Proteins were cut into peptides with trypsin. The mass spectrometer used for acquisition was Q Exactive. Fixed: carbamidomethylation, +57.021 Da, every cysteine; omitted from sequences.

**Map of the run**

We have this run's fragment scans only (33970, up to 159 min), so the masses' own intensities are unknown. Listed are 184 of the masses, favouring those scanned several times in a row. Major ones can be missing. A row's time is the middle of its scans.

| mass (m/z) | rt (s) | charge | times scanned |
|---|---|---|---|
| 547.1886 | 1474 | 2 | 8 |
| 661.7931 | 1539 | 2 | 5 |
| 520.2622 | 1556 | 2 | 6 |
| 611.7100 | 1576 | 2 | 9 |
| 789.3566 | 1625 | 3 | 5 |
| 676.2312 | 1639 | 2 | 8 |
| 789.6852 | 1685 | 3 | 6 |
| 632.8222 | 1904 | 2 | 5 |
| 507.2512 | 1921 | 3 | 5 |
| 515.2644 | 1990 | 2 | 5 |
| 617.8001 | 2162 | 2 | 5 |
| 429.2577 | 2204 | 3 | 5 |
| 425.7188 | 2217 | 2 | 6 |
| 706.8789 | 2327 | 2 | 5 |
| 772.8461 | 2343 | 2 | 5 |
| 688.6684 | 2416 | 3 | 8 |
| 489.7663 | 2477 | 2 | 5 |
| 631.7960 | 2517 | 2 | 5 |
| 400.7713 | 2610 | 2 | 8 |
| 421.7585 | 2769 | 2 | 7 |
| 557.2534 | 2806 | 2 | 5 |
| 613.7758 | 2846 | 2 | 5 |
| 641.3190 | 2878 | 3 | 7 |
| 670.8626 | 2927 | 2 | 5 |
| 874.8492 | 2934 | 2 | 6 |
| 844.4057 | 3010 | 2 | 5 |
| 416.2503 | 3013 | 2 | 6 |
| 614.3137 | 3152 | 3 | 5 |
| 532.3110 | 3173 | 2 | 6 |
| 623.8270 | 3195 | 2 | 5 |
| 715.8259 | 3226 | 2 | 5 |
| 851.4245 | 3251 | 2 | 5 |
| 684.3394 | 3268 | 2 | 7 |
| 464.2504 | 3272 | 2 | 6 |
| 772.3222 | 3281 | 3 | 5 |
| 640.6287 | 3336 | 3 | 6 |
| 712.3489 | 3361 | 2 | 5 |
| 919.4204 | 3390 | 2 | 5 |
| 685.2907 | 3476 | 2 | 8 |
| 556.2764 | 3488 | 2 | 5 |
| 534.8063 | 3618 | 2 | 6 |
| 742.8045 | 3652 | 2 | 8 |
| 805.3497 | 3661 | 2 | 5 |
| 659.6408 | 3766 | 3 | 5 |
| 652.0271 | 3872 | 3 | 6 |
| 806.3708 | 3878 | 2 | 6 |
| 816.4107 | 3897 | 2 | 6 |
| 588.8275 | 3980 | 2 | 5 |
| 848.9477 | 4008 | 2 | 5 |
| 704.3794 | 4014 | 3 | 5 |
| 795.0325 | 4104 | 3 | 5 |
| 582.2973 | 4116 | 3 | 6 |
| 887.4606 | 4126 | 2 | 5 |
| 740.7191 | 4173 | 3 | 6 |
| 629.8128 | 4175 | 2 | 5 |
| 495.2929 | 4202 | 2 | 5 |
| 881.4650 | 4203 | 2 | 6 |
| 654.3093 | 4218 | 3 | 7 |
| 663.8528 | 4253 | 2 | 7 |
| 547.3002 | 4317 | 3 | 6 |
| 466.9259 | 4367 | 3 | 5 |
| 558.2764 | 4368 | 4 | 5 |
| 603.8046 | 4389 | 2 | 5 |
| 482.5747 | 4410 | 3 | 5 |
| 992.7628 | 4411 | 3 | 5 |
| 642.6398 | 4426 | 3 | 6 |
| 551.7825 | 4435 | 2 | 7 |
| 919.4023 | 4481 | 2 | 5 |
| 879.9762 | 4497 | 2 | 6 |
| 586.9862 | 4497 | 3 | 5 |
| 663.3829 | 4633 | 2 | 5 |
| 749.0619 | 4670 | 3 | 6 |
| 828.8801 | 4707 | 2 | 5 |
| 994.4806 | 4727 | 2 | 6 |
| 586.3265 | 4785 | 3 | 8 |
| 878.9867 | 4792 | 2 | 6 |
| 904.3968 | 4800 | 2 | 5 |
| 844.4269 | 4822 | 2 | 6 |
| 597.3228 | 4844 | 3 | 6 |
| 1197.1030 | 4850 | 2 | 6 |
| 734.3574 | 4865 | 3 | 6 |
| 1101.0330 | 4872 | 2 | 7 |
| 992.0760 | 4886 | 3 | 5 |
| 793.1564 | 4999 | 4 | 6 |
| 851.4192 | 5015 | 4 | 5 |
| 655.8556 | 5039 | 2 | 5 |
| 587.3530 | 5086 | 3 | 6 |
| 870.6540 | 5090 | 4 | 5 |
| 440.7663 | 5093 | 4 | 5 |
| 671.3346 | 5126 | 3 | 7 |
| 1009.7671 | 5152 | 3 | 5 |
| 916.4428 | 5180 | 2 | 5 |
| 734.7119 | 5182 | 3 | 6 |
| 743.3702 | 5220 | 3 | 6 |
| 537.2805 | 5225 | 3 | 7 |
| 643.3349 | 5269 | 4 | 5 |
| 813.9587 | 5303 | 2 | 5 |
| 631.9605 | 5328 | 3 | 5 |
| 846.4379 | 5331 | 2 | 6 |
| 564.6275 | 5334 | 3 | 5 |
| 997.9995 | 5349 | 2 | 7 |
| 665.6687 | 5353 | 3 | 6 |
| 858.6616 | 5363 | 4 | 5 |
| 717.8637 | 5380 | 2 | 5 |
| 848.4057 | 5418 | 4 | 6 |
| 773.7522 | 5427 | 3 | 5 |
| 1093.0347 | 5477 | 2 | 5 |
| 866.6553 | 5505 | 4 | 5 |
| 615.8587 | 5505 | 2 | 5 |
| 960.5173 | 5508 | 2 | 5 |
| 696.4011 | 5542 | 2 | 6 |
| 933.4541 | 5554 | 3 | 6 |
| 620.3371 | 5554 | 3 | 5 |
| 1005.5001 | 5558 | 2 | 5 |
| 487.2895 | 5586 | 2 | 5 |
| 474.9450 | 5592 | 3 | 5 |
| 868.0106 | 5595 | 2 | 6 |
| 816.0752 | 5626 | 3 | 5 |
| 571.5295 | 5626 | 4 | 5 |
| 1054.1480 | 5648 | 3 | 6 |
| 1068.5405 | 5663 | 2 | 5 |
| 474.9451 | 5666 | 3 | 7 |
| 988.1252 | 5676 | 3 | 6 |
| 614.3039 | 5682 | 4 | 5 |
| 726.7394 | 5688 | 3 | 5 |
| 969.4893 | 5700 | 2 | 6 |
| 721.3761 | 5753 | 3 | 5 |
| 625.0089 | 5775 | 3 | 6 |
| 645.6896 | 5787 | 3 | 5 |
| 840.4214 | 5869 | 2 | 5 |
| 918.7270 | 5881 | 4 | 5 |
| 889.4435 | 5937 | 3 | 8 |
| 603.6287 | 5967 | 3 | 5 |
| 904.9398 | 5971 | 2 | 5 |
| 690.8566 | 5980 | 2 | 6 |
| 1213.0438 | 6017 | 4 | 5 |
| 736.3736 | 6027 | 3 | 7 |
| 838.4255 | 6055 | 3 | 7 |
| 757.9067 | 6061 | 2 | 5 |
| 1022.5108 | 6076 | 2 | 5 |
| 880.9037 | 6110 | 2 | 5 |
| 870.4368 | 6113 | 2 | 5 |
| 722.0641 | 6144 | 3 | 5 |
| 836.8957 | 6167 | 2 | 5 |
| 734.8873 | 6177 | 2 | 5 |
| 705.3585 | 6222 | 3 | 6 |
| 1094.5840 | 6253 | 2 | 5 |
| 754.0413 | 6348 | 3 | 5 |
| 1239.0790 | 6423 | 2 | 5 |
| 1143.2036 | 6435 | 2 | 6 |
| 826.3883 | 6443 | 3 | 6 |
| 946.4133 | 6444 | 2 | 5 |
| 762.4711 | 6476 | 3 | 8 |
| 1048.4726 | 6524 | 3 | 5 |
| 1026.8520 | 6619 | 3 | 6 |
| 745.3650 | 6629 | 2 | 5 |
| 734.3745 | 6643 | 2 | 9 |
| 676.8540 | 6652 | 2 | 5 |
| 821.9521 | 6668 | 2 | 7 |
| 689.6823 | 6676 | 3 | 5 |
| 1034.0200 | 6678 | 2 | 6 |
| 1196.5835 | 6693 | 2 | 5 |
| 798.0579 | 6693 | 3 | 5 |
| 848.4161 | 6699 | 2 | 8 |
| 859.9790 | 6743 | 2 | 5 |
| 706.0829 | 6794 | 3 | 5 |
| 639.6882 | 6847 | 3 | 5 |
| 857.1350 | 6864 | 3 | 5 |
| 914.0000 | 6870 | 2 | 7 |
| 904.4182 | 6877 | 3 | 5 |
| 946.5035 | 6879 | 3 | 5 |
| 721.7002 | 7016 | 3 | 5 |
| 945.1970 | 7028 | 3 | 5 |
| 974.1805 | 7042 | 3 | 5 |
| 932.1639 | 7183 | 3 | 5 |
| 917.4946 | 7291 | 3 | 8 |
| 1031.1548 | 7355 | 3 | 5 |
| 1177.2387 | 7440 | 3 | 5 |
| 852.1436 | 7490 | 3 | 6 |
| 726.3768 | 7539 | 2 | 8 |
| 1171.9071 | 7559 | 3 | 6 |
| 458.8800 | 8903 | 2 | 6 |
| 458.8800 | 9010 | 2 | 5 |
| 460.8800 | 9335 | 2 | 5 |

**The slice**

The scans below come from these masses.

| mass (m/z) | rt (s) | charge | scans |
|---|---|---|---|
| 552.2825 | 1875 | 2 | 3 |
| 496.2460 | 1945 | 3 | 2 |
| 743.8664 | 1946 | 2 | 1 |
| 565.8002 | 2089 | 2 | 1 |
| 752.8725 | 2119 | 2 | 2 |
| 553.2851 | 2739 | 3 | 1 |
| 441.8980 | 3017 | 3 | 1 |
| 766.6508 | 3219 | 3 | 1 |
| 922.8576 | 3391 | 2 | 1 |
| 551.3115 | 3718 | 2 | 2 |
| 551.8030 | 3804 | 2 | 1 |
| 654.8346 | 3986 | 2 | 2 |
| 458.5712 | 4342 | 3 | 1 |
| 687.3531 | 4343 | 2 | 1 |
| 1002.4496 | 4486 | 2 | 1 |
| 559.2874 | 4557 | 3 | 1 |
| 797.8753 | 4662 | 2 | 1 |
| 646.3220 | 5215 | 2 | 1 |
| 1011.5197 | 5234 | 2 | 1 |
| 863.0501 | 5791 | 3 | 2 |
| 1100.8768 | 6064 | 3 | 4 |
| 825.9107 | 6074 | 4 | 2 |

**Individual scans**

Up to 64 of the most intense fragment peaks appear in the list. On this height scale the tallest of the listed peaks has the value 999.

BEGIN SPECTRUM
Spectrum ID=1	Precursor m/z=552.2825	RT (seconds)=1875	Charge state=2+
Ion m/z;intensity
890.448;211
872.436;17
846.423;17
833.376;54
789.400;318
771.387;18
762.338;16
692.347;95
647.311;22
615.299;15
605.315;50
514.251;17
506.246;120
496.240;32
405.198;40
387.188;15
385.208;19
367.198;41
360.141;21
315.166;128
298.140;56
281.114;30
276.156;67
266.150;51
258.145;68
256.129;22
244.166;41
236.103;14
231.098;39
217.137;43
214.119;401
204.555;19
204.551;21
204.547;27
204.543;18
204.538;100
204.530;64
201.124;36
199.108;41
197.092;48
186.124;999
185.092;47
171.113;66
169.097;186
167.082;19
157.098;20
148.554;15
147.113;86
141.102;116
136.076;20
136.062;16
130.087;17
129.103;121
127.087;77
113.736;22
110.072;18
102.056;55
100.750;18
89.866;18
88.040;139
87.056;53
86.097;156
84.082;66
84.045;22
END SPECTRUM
Proposed sequence: NVTPSVTEEK
Match confidence: almost certain, 99%
Fragment ions: 84.045 is imm E-H2O, 84.082 is imm K-NH3, 87.056 is a1, 102.056 is imm E, 129.103 is y1-H2O, 130.087 is y1-NH3, 147.113 is y1, 157.098 is internal PS-CO, 167.082 is internal PS-H2O, 171.113 is internal TP-CO, 185.092 is internal PS, 186.124 is a2, 197.092 is b2-NH3, 199.108 is internal TP, 201.124 is internal VT, 214.119 is b2, 231.098 is internal TE, 258.145 is y2-H2O, 276.156 is y2, 298.140 is b3-NH3, 315.166 is b3, 360.141 is internal TEE, 385.208 is internal VTPS, 387.188 is y3-H2O, 405.198 is y3, 506.246 is y4, 514.251 is internal PSVTE, 605.315 is y5, 692.347 is y6, 771.387 is y7-H2O, 789.400 is y7, 872.436 is y8-H2O, 890.448 is y8

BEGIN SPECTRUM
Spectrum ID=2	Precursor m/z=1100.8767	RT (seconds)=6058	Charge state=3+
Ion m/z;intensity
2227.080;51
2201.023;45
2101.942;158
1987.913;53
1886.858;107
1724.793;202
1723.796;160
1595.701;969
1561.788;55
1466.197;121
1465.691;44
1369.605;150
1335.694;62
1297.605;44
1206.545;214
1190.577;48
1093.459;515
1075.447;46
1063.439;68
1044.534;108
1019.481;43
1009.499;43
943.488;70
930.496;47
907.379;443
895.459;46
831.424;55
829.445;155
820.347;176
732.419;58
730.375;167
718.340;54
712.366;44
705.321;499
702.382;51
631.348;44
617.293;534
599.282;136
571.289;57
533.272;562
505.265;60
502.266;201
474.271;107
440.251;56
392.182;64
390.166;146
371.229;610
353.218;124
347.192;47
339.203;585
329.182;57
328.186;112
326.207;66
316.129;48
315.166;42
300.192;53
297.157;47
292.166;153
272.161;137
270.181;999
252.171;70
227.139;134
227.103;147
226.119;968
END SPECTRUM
Proposed sequence: AVVTPQLYDIVNTYKPEYIWSDGDWEAK
Match confidence: almost certain, 99%
Fragment ions: 226.119 is internal PQ, 227.103 is internal PE, 252.171 is b3-H2O, 270.181 is b3, 292.166 is internal YK, 297.157 is internal VNT-H2O, 300.192 is internal VVT, 315.166 is internal VNT, 316.129 is internal WE, 328.186 is internal DIV, 329.182 is y3-H2O, 339.203 is internal PQL, 347.192 is y3, 353.218 is b4-H2O, 371.229 is b4, 390.166 is internal PEY, 392.182 is internal LYD, 440.251 is internal TPQL, 502.266 is internal PQLY, 505.265 is internal LYDI, 533.272 is y4, 617.293 is internal PQLYD, 705.321 is y6, 730.375 is internal PQLYDI, 820.347 is y7, 907.379 is y8, 1075.447 is y9-H2O, 1093.459 is y9, 1206.545 is y10, 1369.605 is y11, 1465.691 is y24(2+), 1466.197 is y24(2+) iso1, 1595.701 is y13, 1723.796 is y14, 1724.793 is y14 iso1, 1886.858 is y15, 1987.913 is y16, 2101.942 is y17, 2201.023 is y18

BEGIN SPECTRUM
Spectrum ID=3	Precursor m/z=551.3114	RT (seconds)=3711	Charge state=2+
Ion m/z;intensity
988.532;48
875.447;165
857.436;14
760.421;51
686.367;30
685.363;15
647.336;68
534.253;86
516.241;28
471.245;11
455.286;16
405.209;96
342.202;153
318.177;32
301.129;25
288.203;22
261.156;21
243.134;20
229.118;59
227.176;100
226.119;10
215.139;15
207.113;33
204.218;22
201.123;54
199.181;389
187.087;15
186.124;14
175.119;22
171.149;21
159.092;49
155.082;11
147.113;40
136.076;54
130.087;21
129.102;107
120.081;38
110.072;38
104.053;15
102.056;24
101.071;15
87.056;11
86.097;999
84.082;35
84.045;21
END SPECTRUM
Proposed sequence: ILDLIESGNK
Match confidence: almost certain, 99%
Fragment ions: 84.045 is imm E-H2O, 84.082 is imm K-NH3, 86.097 is imm L/I, 87.056 is imm N, 102.056 is imm E, 129.102 is y1-H2O, 130.087 is y1-NH3, 147.113 is y1, 199.181 is a2, 201.123 is internal LD-CO, 215.139 is internal IE-CO, 227.176 is b2, 229.118 is internal LD, 243.134 is internal IE, 261.156 is y2, 318.177 is y3, 342.202 is b3, 405.209 is y4, 455.286 is b4, 471.245 is internal DLIE, 516.241 is y5-H2O, 534.253 is y5, 647.336 is y6, 760.421 is y7, 857.436 is y8-H2O, 875.447 is y8, 988.532 is y9

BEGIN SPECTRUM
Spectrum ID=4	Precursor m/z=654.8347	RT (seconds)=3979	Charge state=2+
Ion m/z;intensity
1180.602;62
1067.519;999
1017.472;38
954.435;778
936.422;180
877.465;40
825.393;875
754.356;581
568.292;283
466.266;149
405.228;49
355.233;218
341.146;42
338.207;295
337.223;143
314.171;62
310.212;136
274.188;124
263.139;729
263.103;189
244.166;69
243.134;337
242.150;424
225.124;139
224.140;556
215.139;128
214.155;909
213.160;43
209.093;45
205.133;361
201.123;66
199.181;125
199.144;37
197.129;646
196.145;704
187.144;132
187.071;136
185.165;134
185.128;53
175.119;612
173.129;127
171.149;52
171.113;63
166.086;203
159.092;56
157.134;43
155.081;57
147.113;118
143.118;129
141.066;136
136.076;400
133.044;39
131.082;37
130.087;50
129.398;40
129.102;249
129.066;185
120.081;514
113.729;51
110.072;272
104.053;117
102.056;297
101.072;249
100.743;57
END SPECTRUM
Proposed sequence: QLLEAGEYMVR
Match confidence: almost certain, 99%
Fragment ions: 101.072 is a1, 102.056 is imm E, 104.053 is imm M, 129.066 is internal AG, 136.076 is imm Y, 175.119 is y1, 187.071 is internal GE, 214.155 is a2, 215.139 is internal LE-CO, 224.140 is b2-H2O, 225.124 is b2-NH3, 242.150 is b2, 243.134 is internal LE, 274.188 is y2, 314.171 is internal LEA, 337.223 is b3-H2O, 338.207 is b3-NH3, 355.233 is b3, 405.228 is y3, 466.266 is b4-H2O, 568.292 is y4, 754.356 is y6, 825.393 is y7, 936.422 is y8-H2O, 954.435 is y8, 1017.472 is b9-H2O, 1067.519 is y9, 1180.602 is y10

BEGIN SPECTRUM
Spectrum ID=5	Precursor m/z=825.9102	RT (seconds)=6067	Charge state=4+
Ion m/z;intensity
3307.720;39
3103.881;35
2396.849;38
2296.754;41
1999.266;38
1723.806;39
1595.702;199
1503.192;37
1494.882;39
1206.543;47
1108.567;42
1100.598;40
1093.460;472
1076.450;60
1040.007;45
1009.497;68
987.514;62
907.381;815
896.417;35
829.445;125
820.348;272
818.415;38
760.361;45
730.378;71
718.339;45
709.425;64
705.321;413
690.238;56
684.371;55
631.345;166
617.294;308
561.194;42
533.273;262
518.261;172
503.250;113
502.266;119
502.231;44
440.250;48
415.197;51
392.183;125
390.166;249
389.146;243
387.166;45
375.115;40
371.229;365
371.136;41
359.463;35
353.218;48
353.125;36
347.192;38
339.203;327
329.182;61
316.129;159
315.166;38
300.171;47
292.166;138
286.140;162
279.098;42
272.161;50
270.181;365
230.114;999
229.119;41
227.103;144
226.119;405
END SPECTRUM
Same neutral mass as scan 2, in a different charge state and at about the same time. Shared peaks include that scan's y4, y6, y7, y8, y9, y10, y13 and y14.
Proposed sequence: AVVTPQLYDIVNTYKPEYIWSDGDWEAK
Match confidence: almost certain, 99%
Fragment ions: 226.119 is internal PQ, 227.103 is internal PE, 229.119 is internal DI, 270.181 is b3, 279.098 is internal YD, 292.166 is internal YK, 300.171 is internal IW, 315.166 is internal VNT, 316.129 is internal WE, 329.182 is y3-H2O, 339.203 is internal PQL, 347.192 is y3, 353.218 is b4-H2O, 371.136 is internal WSD-H2O, 371.229 is b4, 375.115 is internal SDGD, 387.166 is internal WEA, 389.146 is internal WSD, 390.166 is internal PEY, 392.183 is internal LYD, 440.250 is internal TPQL, 502.231 is internal IWSD, 502.266 is internal PQLY, 503.250 is internal PEYI, 518.261 is internal YKPE, 533.273 is y4, 617.294 is internal PQLYD, 705.321 is y6, 709.425 is b7, 730.378 is internal PQLYDI, 820.348 is y7, 907.381 is y8, 987.514 is b9, 1093.460 is y9, 1100.598 is b10, 1206.543 is y10, 1595.702 is y13, 1723.806 is y14

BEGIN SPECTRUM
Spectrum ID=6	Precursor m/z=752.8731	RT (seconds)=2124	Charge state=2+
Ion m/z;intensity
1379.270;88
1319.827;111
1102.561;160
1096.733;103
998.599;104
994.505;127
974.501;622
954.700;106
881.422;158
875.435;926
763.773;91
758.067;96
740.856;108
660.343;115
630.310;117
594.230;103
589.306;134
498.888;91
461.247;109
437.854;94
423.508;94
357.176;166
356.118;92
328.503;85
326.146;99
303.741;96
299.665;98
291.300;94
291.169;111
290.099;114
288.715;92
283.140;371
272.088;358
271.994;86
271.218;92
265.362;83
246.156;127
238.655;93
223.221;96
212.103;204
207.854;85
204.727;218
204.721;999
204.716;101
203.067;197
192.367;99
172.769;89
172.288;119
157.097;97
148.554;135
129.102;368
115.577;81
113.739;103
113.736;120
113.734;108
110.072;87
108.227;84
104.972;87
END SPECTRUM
Proposed sequence: SDSLQVNTAQSQAR
Match confidence: almost certain, 99%
Fragment ions: 203.067 is b2, 246.156 is y2, 272.088 is b3-H2O, 290.099 is b3, 461.247 is y4, 589.306 is y5, 630.310 is b6, 660.343 is y6, 875.435 is y8, 974.501 is y9, 1102.561 is y10

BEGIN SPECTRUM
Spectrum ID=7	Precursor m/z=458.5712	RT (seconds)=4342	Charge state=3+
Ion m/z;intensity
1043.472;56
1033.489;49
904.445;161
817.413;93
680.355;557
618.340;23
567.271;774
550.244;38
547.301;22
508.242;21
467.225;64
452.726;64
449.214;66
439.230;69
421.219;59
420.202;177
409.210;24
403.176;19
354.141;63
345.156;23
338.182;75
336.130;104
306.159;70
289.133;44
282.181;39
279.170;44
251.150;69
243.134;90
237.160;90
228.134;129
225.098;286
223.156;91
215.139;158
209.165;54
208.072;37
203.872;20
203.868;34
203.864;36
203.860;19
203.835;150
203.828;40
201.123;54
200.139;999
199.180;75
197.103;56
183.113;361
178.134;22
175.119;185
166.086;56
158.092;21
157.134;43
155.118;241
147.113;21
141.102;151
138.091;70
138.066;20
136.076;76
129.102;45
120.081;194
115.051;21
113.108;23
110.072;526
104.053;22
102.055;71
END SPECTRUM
Proposed sequence: NLLESHIFNMR
Match confidence: almost certain, 99%
Fragment ions: 102.055 is imm E, 104.053 is imm M, 110.072 is imm H, 120.081 is imm F, 158.092 is y1-NH3, 175.119 is y1, 197.103 is internal SH-CO, 200.139 is a2, 215.139 is internal LE-CO, 223.156 is internal HI-CO, 225.098 is internal SH, 228.134 is b2, 243.134 is internal LE, 251.150 is internal HI, 289.133 is y2-NH3, 306.159 is y2, 336.130 is internal ESH-H2O, 338.182 is internal SHI, 354.141 is internal ESH, 403.176 is y3-NH3, 409.210 is y6(2+), 420.202 is y3, 452.726 is y7(2+), 467.225 is internal LESH, 508.242 is y8-H2O(2+), 550.244 is y4-NH3, 567.271 is y4, 680.355 is y5, 817.413 is y6, 904.445 is y7, 1033.489 is y8

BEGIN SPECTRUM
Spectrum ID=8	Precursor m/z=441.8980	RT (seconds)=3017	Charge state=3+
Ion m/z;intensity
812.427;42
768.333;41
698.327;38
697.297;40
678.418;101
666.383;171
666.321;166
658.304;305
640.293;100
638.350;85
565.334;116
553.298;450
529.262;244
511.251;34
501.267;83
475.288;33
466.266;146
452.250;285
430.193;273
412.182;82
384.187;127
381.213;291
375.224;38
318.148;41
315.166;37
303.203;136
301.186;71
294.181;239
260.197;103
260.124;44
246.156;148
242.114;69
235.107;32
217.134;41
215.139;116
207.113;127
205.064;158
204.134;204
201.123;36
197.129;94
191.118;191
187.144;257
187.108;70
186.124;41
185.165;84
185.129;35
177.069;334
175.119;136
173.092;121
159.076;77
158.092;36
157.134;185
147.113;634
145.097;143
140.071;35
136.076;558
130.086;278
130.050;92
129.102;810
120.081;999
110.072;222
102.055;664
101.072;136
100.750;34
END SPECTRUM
Proposed sequence: KGEDVEITASFK
Match confidence: almost certain, 99%
Fragment ions: 102.055 is imm E, 120.081 is imm F, 129.102 is y1-H2O, 130.086 is y1-NH3, 147.113 is y1, 186.124 is b2, 242.114 is internal TAS-H2O, 260.124 is internal TAS, 294.181 is y2, 315.166 is b3, 381.213 is y3, 412.182 is b4-H2O, 430.193 is b4, 452.250 is y4, 501.267 is a5, 511.251 is b5-H2O, 529.262 is b5, 553.298 is y5, 640.293 is b6-H2O, 658.304 is b6, 666.383 is y6

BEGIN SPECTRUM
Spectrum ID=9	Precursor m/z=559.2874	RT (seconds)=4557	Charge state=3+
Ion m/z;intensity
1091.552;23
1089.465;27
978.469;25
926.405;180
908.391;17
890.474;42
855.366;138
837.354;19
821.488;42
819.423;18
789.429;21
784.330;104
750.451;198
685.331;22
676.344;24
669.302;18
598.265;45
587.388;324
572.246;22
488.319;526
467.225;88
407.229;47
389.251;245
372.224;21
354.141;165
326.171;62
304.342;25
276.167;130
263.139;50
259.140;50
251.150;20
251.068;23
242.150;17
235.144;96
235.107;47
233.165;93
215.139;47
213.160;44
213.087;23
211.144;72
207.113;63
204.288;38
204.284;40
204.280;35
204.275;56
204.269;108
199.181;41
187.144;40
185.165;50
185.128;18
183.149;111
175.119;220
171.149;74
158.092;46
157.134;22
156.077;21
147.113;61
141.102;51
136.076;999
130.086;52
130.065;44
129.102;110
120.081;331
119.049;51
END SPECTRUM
Proposed sequence: TDHIMADAAYVVLTR
Match confidence: almost certain, 99%
Fragment ions: 136.076 is imm Y, 158.092 is y1-NH3, 175.119 is y1, 185.165 is internal VL-CO, 187.144 is internal LT-CO, 207.113 is internal AY-CO, 213.160 is internal VL, 215.139 is internal LT, 235.107 is internal AY, 235.144 is internal YV-CO, 251.150 is internal HI, 259.140 is y2-NH3, 263.139 is internal YV, 276.167 is y2, 354.141 is b3, 372.224 is y3-NH3, 389.251 is y3, 467.225 is b4, 488.319 is y4, 587.388 is y5, 598.265 is b5, 669.302 is b6, 750.451 is y6, 784.330 is b7, 821.488 is y7, 837.354 is b8-H2O, 855.366 is b8, 908.391 is b9-H2O, 926.405 is b9, 1089.465 is b10

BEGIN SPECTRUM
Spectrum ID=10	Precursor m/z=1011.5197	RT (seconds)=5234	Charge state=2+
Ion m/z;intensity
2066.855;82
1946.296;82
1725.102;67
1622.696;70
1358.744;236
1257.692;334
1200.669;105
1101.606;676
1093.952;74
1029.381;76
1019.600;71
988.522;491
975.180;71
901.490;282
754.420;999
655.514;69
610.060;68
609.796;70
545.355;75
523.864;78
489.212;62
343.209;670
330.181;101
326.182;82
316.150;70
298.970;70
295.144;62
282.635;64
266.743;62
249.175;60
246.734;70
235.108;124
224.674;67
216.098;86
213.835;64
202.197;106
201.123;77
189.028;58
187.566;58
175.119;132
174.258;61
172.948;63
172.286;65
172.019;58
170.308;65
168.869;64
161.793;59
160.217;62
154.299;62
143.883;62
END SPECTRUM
Proposed sequence: FSLDSNTGVLSFPNSLPAR
Match confidence: almost certain, 99%
Fragment ions: 175.119 is y1, 201.123 is internal SL, 216.098 is internal NT, 235.108 is b2, 316.150 is internal SLD, 326.182 is y3-NH3, 330.181 is b3-H2O, 343.209 is y3, 754.420 is y7, 901.490 is y8, 988.522 is y9, 1101.606 is y10, 1200.669 is y11, 1257.692 is y12, 1358.744 is y13

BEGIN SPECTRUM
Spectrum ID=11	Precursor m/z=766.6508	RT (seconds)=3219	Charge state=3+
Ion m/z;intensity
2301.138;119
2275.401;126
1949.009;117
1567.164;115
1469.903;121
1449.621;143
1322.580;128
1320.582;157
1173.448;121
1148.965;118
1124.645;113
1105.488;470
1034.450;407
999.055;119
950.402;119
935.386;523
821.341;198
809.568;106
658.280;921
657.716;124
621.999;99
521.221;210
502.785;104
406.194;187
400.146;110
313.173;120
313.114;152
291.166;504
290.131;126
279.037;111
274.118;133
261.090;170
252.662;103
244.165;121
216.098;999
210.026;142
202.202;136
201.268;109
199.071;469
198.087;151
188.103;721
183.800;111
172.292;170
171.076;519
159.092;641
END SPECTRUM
Proposed sequence: NTDNSWMESQAVNYHDDSGK
Match confidence: almost certain, 99%
Fragment ions: 159.092 is imm W, 188.103 is a2, 198.087 is b2-H2O, 199.071 is b2-NH3, 216.098 is b2, 261.090 is internal ME, 274.118 is internal SW, 291.166 is y3, 313.114 is b3-H2O, 406.194 is y4, 521.221 is y5, 658.280 is y6, 821.341 is y7, 935.386 is y8, 1034.450 is y9, 1105.488 is y10, 1320.582 is y12, 1449.621 is y13

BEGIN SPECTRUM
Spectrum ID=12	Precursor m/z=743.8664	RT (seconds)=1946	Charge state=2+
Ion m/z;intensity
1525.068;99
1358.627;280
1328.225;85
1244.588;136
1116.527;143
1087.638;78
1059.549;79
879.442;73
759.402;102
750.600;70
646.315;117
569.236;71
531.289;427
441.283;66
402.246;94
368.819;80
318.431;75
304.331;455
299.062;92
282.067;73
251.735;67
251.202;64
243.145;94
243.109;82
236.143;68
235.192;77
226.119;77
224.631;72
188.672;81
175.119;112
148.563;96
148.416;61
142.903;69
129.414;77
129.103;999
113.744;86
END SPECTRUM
Proposed sequence: KNQENNLDEINR
Match confidence: almost certain, 99%
Fragment ions: 175.119 is y1, 226.119 is b2-NH3, 243.145 is b2, 402.246 is y3, 531.289 is y4, 646.315 is y5, 759.402 is y6, 1116.527 is y9, 1244.588 is y10, 1358.627 is y11

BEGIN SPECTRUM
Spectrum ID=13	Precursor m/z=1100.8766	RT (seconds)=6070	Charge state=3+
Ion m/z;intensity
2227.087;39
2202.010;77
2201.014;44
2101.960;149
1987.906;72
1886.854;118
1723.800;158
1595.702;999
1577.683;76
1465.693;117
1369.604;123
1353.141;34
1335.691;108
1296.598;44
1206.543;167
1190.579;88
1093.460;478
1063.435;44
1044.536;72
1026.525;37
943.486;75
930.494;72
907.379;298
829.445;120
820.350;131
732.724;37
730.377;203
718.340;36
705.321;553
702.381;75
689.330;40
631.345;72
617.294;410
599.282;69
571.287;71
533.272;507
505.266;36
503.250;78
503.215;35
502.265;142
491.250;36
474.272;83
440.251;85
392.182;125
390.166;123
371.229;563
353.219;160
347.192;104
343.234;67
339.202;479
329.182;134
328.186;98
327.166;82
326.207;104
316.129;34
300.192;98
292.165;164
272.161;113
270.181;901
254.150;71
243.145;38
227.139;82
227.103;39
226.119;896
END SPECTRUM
The same precursor as scan 2 and at about the same time. Shared peaks include that scan's y11, y13, y14, y15, y16, y17, y18 and y24(2+).
Proposed sequence: AVVTPQLYDIVNTYKPEYIWSDGDWEAK
Match confidence: almost certain, 99%
Fragment ions: 226.119 is internal PQ, 227.103 is internal PE, 270.181 is b3, 292.165 is internal YK, 300.192 is internal VVT, 316.129 is internal WE, 327.166 is internal TPQ, 328.186 is internal DIV, 329.182 is y3-H2O, 339.202 is internal PQL, 343.234 is a4, 347.192 is y3, 353.219 is b4-H2O, 371.229 is b4, 390.166 is internal PEY, 392.182 is internal LYD, 440.251 is internal TPQL, 491.250 is internal YDIV, 502.265 is internal PQLY, 503.250 is internal PEYI, 505.266 is internal LYDI, 533.272 is y4, 617.294 is internal PQLYD, 689.330 is internal PEYIW, 705.321 is y6, 730.377 is internal PQLYDI, 820.350 is y7, 907.379 is y8, 1093.460 is y9, 1206.543 is y10, 1296.598 is y21(2+), 1353.141 is y22(2+), 1369.604 is y11, 1465.693 is y24(2+), 1577.683 is y13-H2O, 1595.702 is y13, 1723.800 is y14, 1886.854 is y15, 1987.906 is y16, 2101.960 is y17, 2201.014 is y18, 2202.010 is y18 iso1

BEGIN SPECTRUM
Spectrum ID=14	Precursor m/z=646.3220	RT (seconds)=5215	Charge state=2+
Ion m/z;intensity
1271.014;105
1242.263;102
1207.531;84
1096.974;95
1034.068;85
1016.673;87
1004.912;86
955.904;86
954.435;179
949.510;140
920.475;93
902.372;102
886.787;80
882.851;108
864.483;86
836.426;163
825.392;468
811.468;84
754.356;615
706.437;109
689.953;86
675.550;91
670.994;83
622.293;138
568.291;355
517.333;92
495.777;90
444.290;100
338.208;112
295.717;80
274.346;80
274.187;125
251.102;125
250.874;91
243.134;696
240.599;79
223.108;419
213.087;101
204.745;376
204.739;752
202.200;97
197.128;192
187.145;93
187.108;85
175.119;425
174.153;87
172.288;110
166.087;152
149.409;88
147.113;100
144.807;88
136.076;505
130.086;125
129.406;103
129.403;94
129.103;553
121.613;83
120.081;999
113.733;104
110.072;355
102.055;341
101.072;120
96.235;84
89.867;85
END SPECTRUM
Relative to scan 4, this peptide measures about 17.03 Da lighter. The peaks in common include that scan's y1, y2, y4, y6, y7 and y8. Shifted by that mass: that scan's b3 to 338.208.
Proposed sequence: (pyro)-QLLEAGEYMVR
Match confidence: almost certain, 99%
Fragment ions: 101.072 is imm Q, 102.055 is imm E, 136.076 is imm Y, 175.119 is y1, 197.128 is a2, 274.187 is y2, 338.208 is b3, 568.291 is y4, 754.356 is y6, 825.392 is y7, 954.435 is y8

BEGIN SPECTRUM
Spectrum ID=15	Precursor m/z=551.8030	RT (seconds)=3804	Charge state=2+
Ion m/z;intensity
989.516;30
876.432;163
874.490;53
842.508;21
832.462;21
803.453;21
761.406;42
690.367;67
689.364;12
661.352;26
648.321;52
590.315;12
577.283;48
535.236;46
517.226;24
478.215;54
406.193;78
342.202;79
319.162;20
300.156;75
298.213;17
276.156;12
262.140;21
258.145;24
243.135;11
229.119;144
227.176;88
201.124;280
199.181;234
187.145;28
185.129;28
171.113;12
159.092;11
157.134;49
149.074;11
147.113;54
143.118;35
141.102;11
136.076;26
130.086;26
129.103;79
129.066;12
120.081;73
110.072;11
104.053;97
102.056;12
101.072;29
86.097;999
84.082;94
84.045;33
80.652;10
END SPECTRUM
Relative to scan 3, this peptide measures about 0.98 Da heavier. Recurring here: scan 3's b2, b3 and y1. Moved by the same mass: that scan's y2 to 262.140, y3 to 319.162, y4 to 406.193, y5 to 535.236, y6 to 648.321.
Proposed sequence: ILDLIESGN(deam)K
Match confidence: almost certain, 99%
Fragment ions: 84.045 is imm E-H2O, 84.082 is imm K-NH3, 86.097 is imm L/I, 102.056 is imm E, 129.103 is y1-H2O, 130.086 is y1-NH3, 147.113 is y1, 199.181 is a2, 201.124 is internal LD-CO, 227.176 is b2, 229.119 is internal LD, 243.135 is internal IE, 262.140 is y2, 319.162 is y3, 342.202 is b3, 406.193 is y4, 517.226 is y5-H2O, 535.236 is y5, 648.321 is y6, 761.406 is y7, 876.432 is y8, 989.516 is y9

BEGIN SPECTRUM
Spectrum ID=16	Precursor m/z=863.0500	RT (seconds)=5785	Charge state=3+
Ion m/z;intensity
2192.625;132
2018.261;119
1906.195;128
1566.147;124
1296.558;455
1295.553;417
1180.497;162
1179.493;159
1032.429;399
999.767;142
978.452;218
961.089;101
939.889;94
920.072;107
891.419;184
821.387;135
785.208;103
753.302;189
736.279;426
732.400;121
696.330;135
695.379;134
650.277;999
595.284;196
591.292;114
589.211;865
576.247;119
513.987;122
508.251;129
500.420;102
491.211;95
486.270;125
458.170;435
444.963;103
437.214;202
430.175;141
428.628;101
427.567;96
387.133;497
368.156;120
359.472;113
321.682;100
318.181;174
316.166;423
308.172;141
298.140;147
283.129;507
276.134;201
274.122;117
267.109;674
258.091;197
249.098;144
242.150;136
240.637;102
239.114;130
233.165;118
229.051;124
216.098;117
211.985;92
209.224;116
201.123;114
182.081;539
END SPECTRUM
Proposed sequence: CPEAMFQPAFLGMESAGIHETTY
Match confidence: almost certain, 99%
Fragment ions: 182.081 is y1, 216.098 is internal SAG, 239.114 is internal HE-CO, 242.150 is internal AGI, 249.098 is internal HE-H2O, 258.091 is b2, 267.109 is internal HE, 276.134 is internal FQ, 283.129 is y2, 298.140 is internal PEA, 308.172 is internal GIH, 316.166 is internal PAF, 318.181 is internal FLG, 368.156 is internal HET, 387.133 is b3, 430.175 is a4, 437.214 is internal GIHE, 458.170 is b4, 486.270 is internal PAFLG, 576.247 is internal PEAMF, 589.211 is b5, 650.277 is y5, 736.279 is b6, 891.419 is y8, 978.452 is y9, 1032.429 is b9, 1179.493 is b10, 1180.497 is b10 iso1, 1295.553 is y12, 1296.558 is y12 iso1

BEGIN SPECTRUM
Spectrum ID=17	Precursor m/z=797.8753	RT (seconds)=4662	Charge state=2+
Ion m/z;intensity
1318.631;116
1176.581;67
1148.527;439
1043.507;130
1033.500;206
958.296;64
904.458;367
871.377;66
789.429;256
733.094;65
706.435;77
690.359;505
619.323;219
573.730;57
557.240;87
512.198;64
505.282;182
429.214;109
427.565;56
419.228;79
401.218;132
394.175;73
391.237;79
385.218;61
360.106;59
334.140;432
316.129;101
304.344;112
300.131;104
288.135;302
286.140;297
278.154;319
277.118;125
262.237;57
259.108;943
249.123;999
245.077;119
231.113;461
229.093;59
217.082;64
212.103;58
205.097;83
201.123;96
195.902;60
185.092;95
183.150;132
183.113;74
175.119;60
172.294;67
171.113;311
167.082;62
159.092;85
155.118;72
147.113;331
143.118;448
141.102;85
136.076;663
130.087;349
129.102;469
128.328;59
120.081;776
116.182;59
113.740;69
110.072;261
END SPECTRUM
Proposed sequence: EFGLDEN(deam)VANNIMK
Match confidence: almost certain, 99%
Fragment ions: 120.081 is imm F, 129.102 is y1-H2O, 130.087 is y1-NH3, 143.118 is internal GL-CO, 147.113 is y1, 171.113 is internal GL, 205.097 is internal FG, 217.082 is internal DE-CO, 229.093 is internal NN, 245.077 is internal DE, 249.123 is a2, 259.108 is b2-H2O, 277.118 is b2, 278.154 is y2, 286.140 is internal GLD, 300.131 is internal ANN, 316.129 is b3-H2O, 334.140 is b3, 360.106 is internal DEN(deam), 391.237 is y3, 429.214 is b4-H2O, 505.282 is y4, 619.323 is y5, 690.359 is y6, 789.429 is y7, 904.458 is y8, 1033.500 is y9, 1148.527 is y10, 1318.631 is y12

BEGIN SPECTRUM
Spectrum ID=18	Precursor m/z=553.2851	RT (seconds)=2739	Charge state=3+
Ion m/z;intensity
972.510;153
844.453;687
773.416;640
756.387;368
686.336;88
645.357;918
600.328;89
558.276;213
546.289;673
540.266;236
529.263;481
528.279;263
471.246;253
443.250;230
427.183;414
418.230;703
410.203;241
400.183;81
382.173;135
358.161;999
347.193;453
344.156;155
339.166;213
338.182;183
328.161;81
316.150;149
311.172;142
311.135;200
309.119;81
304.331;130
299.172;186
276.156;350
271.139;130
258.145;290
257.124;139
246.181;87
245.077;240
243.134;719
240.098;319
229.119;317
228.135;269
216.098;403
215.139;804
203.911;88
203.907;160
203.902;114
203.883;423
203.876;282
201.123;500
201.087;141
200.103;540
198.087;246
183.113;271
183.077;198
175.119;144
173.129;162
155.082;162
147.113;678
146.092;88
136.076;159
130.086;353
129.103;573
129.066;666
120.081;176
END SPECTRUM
Proposed sequence: IEDLSQQAQVQAAEK
Match confidence: almost certain, 99%
Fragment ions: 129.103 is y1-H2O, 130.086 is y1-NH3, 147.113 is y1, 173.129 is internal LS-CO, 183.077 is internal AE-H2O, 183.113 is internal LS-H2O, 198.087 is internal SQ-H2O, 200.103 is internal QA, 201.087 is internal AE, 201.123 is internal LS, 215.139 is a2, 216.098 is internal SQ, 228.135 is internal QV, 229.119 is internal DL, 243.134 is b2, 245.077 is internal ED, 257.124 is internal QQ, 258.145 is y2-H2O, 271.139 is internal QAA, 276.156 is y2, 299.172 is internal AQV, 316.150 is internal DLS, 328.161 is internal QQA, 344.156 is internal SQQ, 347.193 is y3, 358.161 is b3, 400.183 is internal QAAE, 418.230 is y4, 443.250 is a4, 471.246 is b4, 528.279 is y5-H2O, 529.263 is y5-NH3, 540.266 is b5-H2O, 546.289 is y5, 558.276 is b5, 645.357 is y6, 686.336 is b6, 756.387 is y7-NH3, 773.416 is y7, 844.453 is y8, 972.510 is y9

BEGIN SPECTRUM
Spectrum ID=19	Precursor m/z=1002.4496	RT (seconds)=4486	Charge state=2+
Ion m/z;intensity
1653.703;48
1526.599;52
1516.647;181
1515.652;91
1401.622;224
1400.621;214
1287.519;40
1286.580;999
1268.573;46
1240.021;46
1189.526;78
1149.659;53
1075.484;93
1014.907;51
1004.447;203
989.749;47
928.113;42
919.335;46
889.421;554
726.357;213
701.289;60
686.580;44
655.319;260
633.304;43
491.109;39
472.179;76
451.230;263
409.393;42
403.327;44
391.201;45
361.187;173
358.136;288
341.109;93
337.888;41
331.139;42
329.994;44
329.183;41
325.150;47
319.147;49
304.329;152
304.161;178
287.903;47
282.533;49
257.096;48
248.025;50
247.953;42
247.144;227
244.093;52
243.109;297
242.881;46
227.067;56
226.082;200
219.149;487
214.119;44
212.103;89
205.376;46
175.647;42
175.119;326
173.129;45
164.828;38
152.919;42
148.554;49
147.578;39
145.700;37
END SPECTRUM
Proposed sequence: FVNQDNPNADYAGFFER
Match confidence: almost certain, 99%
Fragment ions: 175.119 is y1, 212.103 is internal NP, 214.119 is internal VN, 219.149 is a2, 243.109 is internal NQ, 244.093 is internal QD, 247.144 is b2, 304.161 is y2, 358.136 is internal NQD, 361.187 is b3, 451.230 is y3, 472.179 is internal NQDN, 655.319 is y5, 701.289 is b6-NH3, 726.357 is y6, 889.421 is y7, 1004.447 is y8, 1075.484 is y9, 1189.526 is y10, 1268.573 is y11-H2O, 1286.580 is y11, 1400.621 is y12, 1401.622 is y12 iso1, 1515.652 is y13

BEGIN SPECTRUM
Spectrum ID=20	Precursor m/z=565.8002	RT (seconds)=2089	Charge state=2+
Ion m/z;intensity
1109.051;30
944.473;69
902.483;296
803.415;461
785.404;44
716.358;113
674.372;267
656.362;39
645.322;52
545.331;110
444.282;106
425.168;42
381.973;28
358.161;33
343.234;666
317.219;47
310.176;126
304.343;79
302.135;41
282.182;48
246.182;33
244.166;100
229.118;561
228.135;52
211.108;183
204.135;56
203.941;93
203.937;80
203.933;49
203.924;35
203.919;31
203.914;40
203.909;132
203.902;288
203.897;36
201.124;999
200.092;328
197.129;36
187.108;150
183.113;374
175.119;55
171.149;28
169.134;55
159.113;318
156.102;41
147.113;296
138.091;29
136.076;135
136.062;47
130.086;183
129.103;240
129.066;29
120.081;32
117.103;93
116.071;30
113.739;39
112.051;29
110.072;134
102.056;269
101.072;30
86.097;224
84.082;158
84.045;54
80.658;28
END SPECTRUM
Proposed sequence: EVVEETTPVK
Match confidence: almost certain, 99%
Fragment ions: 84.045 is imm E-H2O, 84.082 is imm K-NH3, 102.056 is a1, 129.103 is y1-H2O, 130.086 is y1-NH3, 147.113 is y1, 169.134 is internal PV-CO, 197.129 is internal PV, 201.124 is a2, 211.108 is b2-H2O, 229.118 is b2, 246.182 is y2, 310.176 is b3-H2O, 343.234 is y3, 358.161 is internal VEE, 444.282 is y4, 545.331 is y5, 656.362 is y6-H2O, 674.372 is y6, 785.404 is y7-H2O, 803.415 is y7, 902.483 is y8

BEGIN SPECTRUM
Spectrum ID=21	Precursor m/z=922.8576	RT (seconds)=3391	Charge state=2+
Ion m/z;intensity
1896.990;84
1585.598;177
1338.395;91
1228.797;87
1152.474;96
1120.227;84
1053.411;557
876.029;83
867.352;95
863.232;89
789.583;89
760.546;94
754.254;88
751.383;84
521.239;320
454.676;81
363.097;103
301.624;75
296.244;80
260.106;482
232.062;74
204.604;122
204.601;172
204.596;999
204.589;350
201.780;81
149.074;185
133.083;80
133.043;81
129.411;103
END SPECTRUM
Proposed sequence: MQCDSAVGECWCVDK
Match confidence: highly likely, 90%
Fragment ions: 133.043 is imm C(cam), 260.106 is b2, 363.097 is internal CDS, 521.239 is y4, 867.352 is y6, 1053.411 is y8, 1152.474 is y9, 1585.598 is y13

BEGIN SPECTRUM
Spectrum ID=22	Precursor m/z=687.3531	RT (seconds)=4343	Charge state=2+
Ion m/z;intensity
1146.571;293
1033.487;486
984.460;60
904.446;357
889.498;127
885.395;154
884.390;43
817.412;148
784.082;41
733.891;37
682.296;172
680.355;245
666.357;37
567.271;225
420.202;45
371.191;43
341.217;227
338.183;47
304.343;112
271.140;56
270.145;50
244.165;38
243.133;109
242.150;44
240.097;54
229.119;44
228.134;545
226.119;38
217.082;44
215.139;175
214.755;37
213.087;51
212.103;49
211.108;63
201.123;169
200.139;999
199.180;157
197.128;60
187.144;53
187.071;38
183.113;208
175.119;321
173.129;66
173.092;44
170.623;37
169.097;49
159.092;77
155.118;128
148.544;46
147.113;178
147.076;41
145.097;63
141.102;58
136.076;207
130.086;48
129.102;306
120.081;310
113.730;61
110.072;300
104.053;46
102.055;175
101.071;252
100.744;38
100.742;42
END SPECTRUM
The same neutral mass as scan 7, in a different charge state and at about the same time. Recurring here: that scan's b2, y1, y3, y4, y5, y6, y7 and y8.
Proposed sequence: NLLESHIFNMR
Match confidence: almost certain, 99%
Fragment ions: 102.055 is imm E, 104.053 is imm M, 110.072 is imm H, 120.081 is imm F, 175.119 is y1, 200.139 is a2, 211.108 is b2-NH3, 215.139 is internal LE-CO, 217.082 is internal ES, 228.134 is b2, 243.133 is internal LE, 338.183 is internal SHI, 341.217 is b3, 420.202 is y3, 567.271 is y4, 680.355 is y5, 817.412 is y6, 904.446 is y7, 1033.487 is y8, 1146.571 is y9

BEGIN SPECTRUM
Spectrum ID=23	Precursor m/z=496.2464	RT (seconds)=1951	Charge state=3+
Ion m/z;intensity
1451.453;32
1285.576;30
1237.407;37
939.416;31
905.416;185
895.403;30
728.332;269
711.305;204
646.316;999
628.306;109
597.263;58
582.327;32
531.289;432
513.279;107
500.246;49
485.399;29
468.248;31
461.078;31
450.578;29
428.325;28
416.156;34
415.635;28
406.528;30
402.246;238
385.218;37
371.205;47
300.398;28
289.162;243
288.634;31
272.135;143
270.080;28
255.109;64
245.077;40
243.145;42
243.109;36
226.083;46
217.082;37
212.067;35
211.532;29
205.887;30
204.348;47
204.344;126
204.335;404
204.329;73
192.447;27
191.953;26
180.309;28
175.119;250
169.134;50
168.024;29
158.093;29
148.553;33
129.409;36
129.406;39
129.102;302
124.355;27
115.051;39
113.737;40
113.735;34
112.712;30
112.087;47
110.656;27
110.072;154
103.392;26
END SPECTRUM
The same neutral mass as scan 12, at another charge and at about the same time. Shared peaks include that scan's b2, y1, y3, y4 and y5.
Proposed sequence: KNQENNLDEINR
Match confidence: almost certain, 99%
Fragment ions: 112.087 is imm R-NH3, 158.093 is y1-NH3, 175.119 is y1, 217.082 is internal DE-CO, 243.109 is internal NQ, 243.145 is b2, 245.077 is internal DE, 272.135 is y2-NH3, 289.162 is y2, 371.205 is b3, 385.218 is y3-NH3, 402.246 is y3, 500.246 is b4, 513.279 is y4-H2O, 531.289 is y4, 597.263 is b5-NH3, 628.306 is y5-H2O, 646.316 is y5, 711.305 is b6-NH3, 728.332 is b6, 939.416 is b8-NH3

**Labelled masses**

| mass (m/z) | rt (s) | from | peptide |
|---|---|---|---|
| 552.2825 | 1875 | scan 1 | NVTPSVTEEK |
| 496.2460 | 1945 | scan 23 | KNQENNLDEINR |
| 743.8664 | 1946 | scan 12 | KNQENNLDEINR |
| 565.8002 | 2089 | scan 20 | EVVEETTPVK |
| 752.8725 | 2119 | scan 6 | SDSLQVNTAQSQAR |
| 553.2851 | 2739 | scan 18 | IEDLSQQAQVQAAEK |
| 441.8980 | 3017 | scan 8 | KGEDVEITASFK |
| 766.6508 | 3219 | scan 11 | NTDNSWMESQAVNYHDDSGK |
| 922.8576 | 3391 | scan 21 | MQCDSAVGECWCVDK |
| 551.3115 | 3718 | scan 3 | ILDLIESGNK |
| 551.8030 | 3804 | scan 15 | ILDLIESGN(deam)K |
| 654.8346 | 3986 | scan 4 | QLLEAGEYMVR |
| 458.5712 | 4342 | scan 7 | NLLESHIFNMR |
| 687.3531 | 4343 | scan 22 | NLLESHIFNMR |
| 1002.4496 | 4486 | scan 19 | FVNQDNPNADYAGFFER |
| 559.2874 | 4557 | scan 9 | TDHIMADAAYVVLTR |
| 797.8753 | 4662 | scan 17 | EFGLDEN(deam)VANNIMK |
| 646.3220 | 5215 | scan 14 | (pyro)-QLLEAGEYMVR |
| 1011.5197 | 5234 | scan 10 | FSLDSNTGVLSFPNSLPAR |
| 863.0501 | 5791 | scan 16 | CPEAMFQPAFLGMESAGIHETTY |
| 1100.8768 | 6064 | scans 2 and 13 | AVVTPQLYDIVNTYKPEYIWSDGDWEAK |
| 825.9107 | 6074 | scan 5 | AVVTPQLYDIVNTYKPEYIWSDGDWEAK |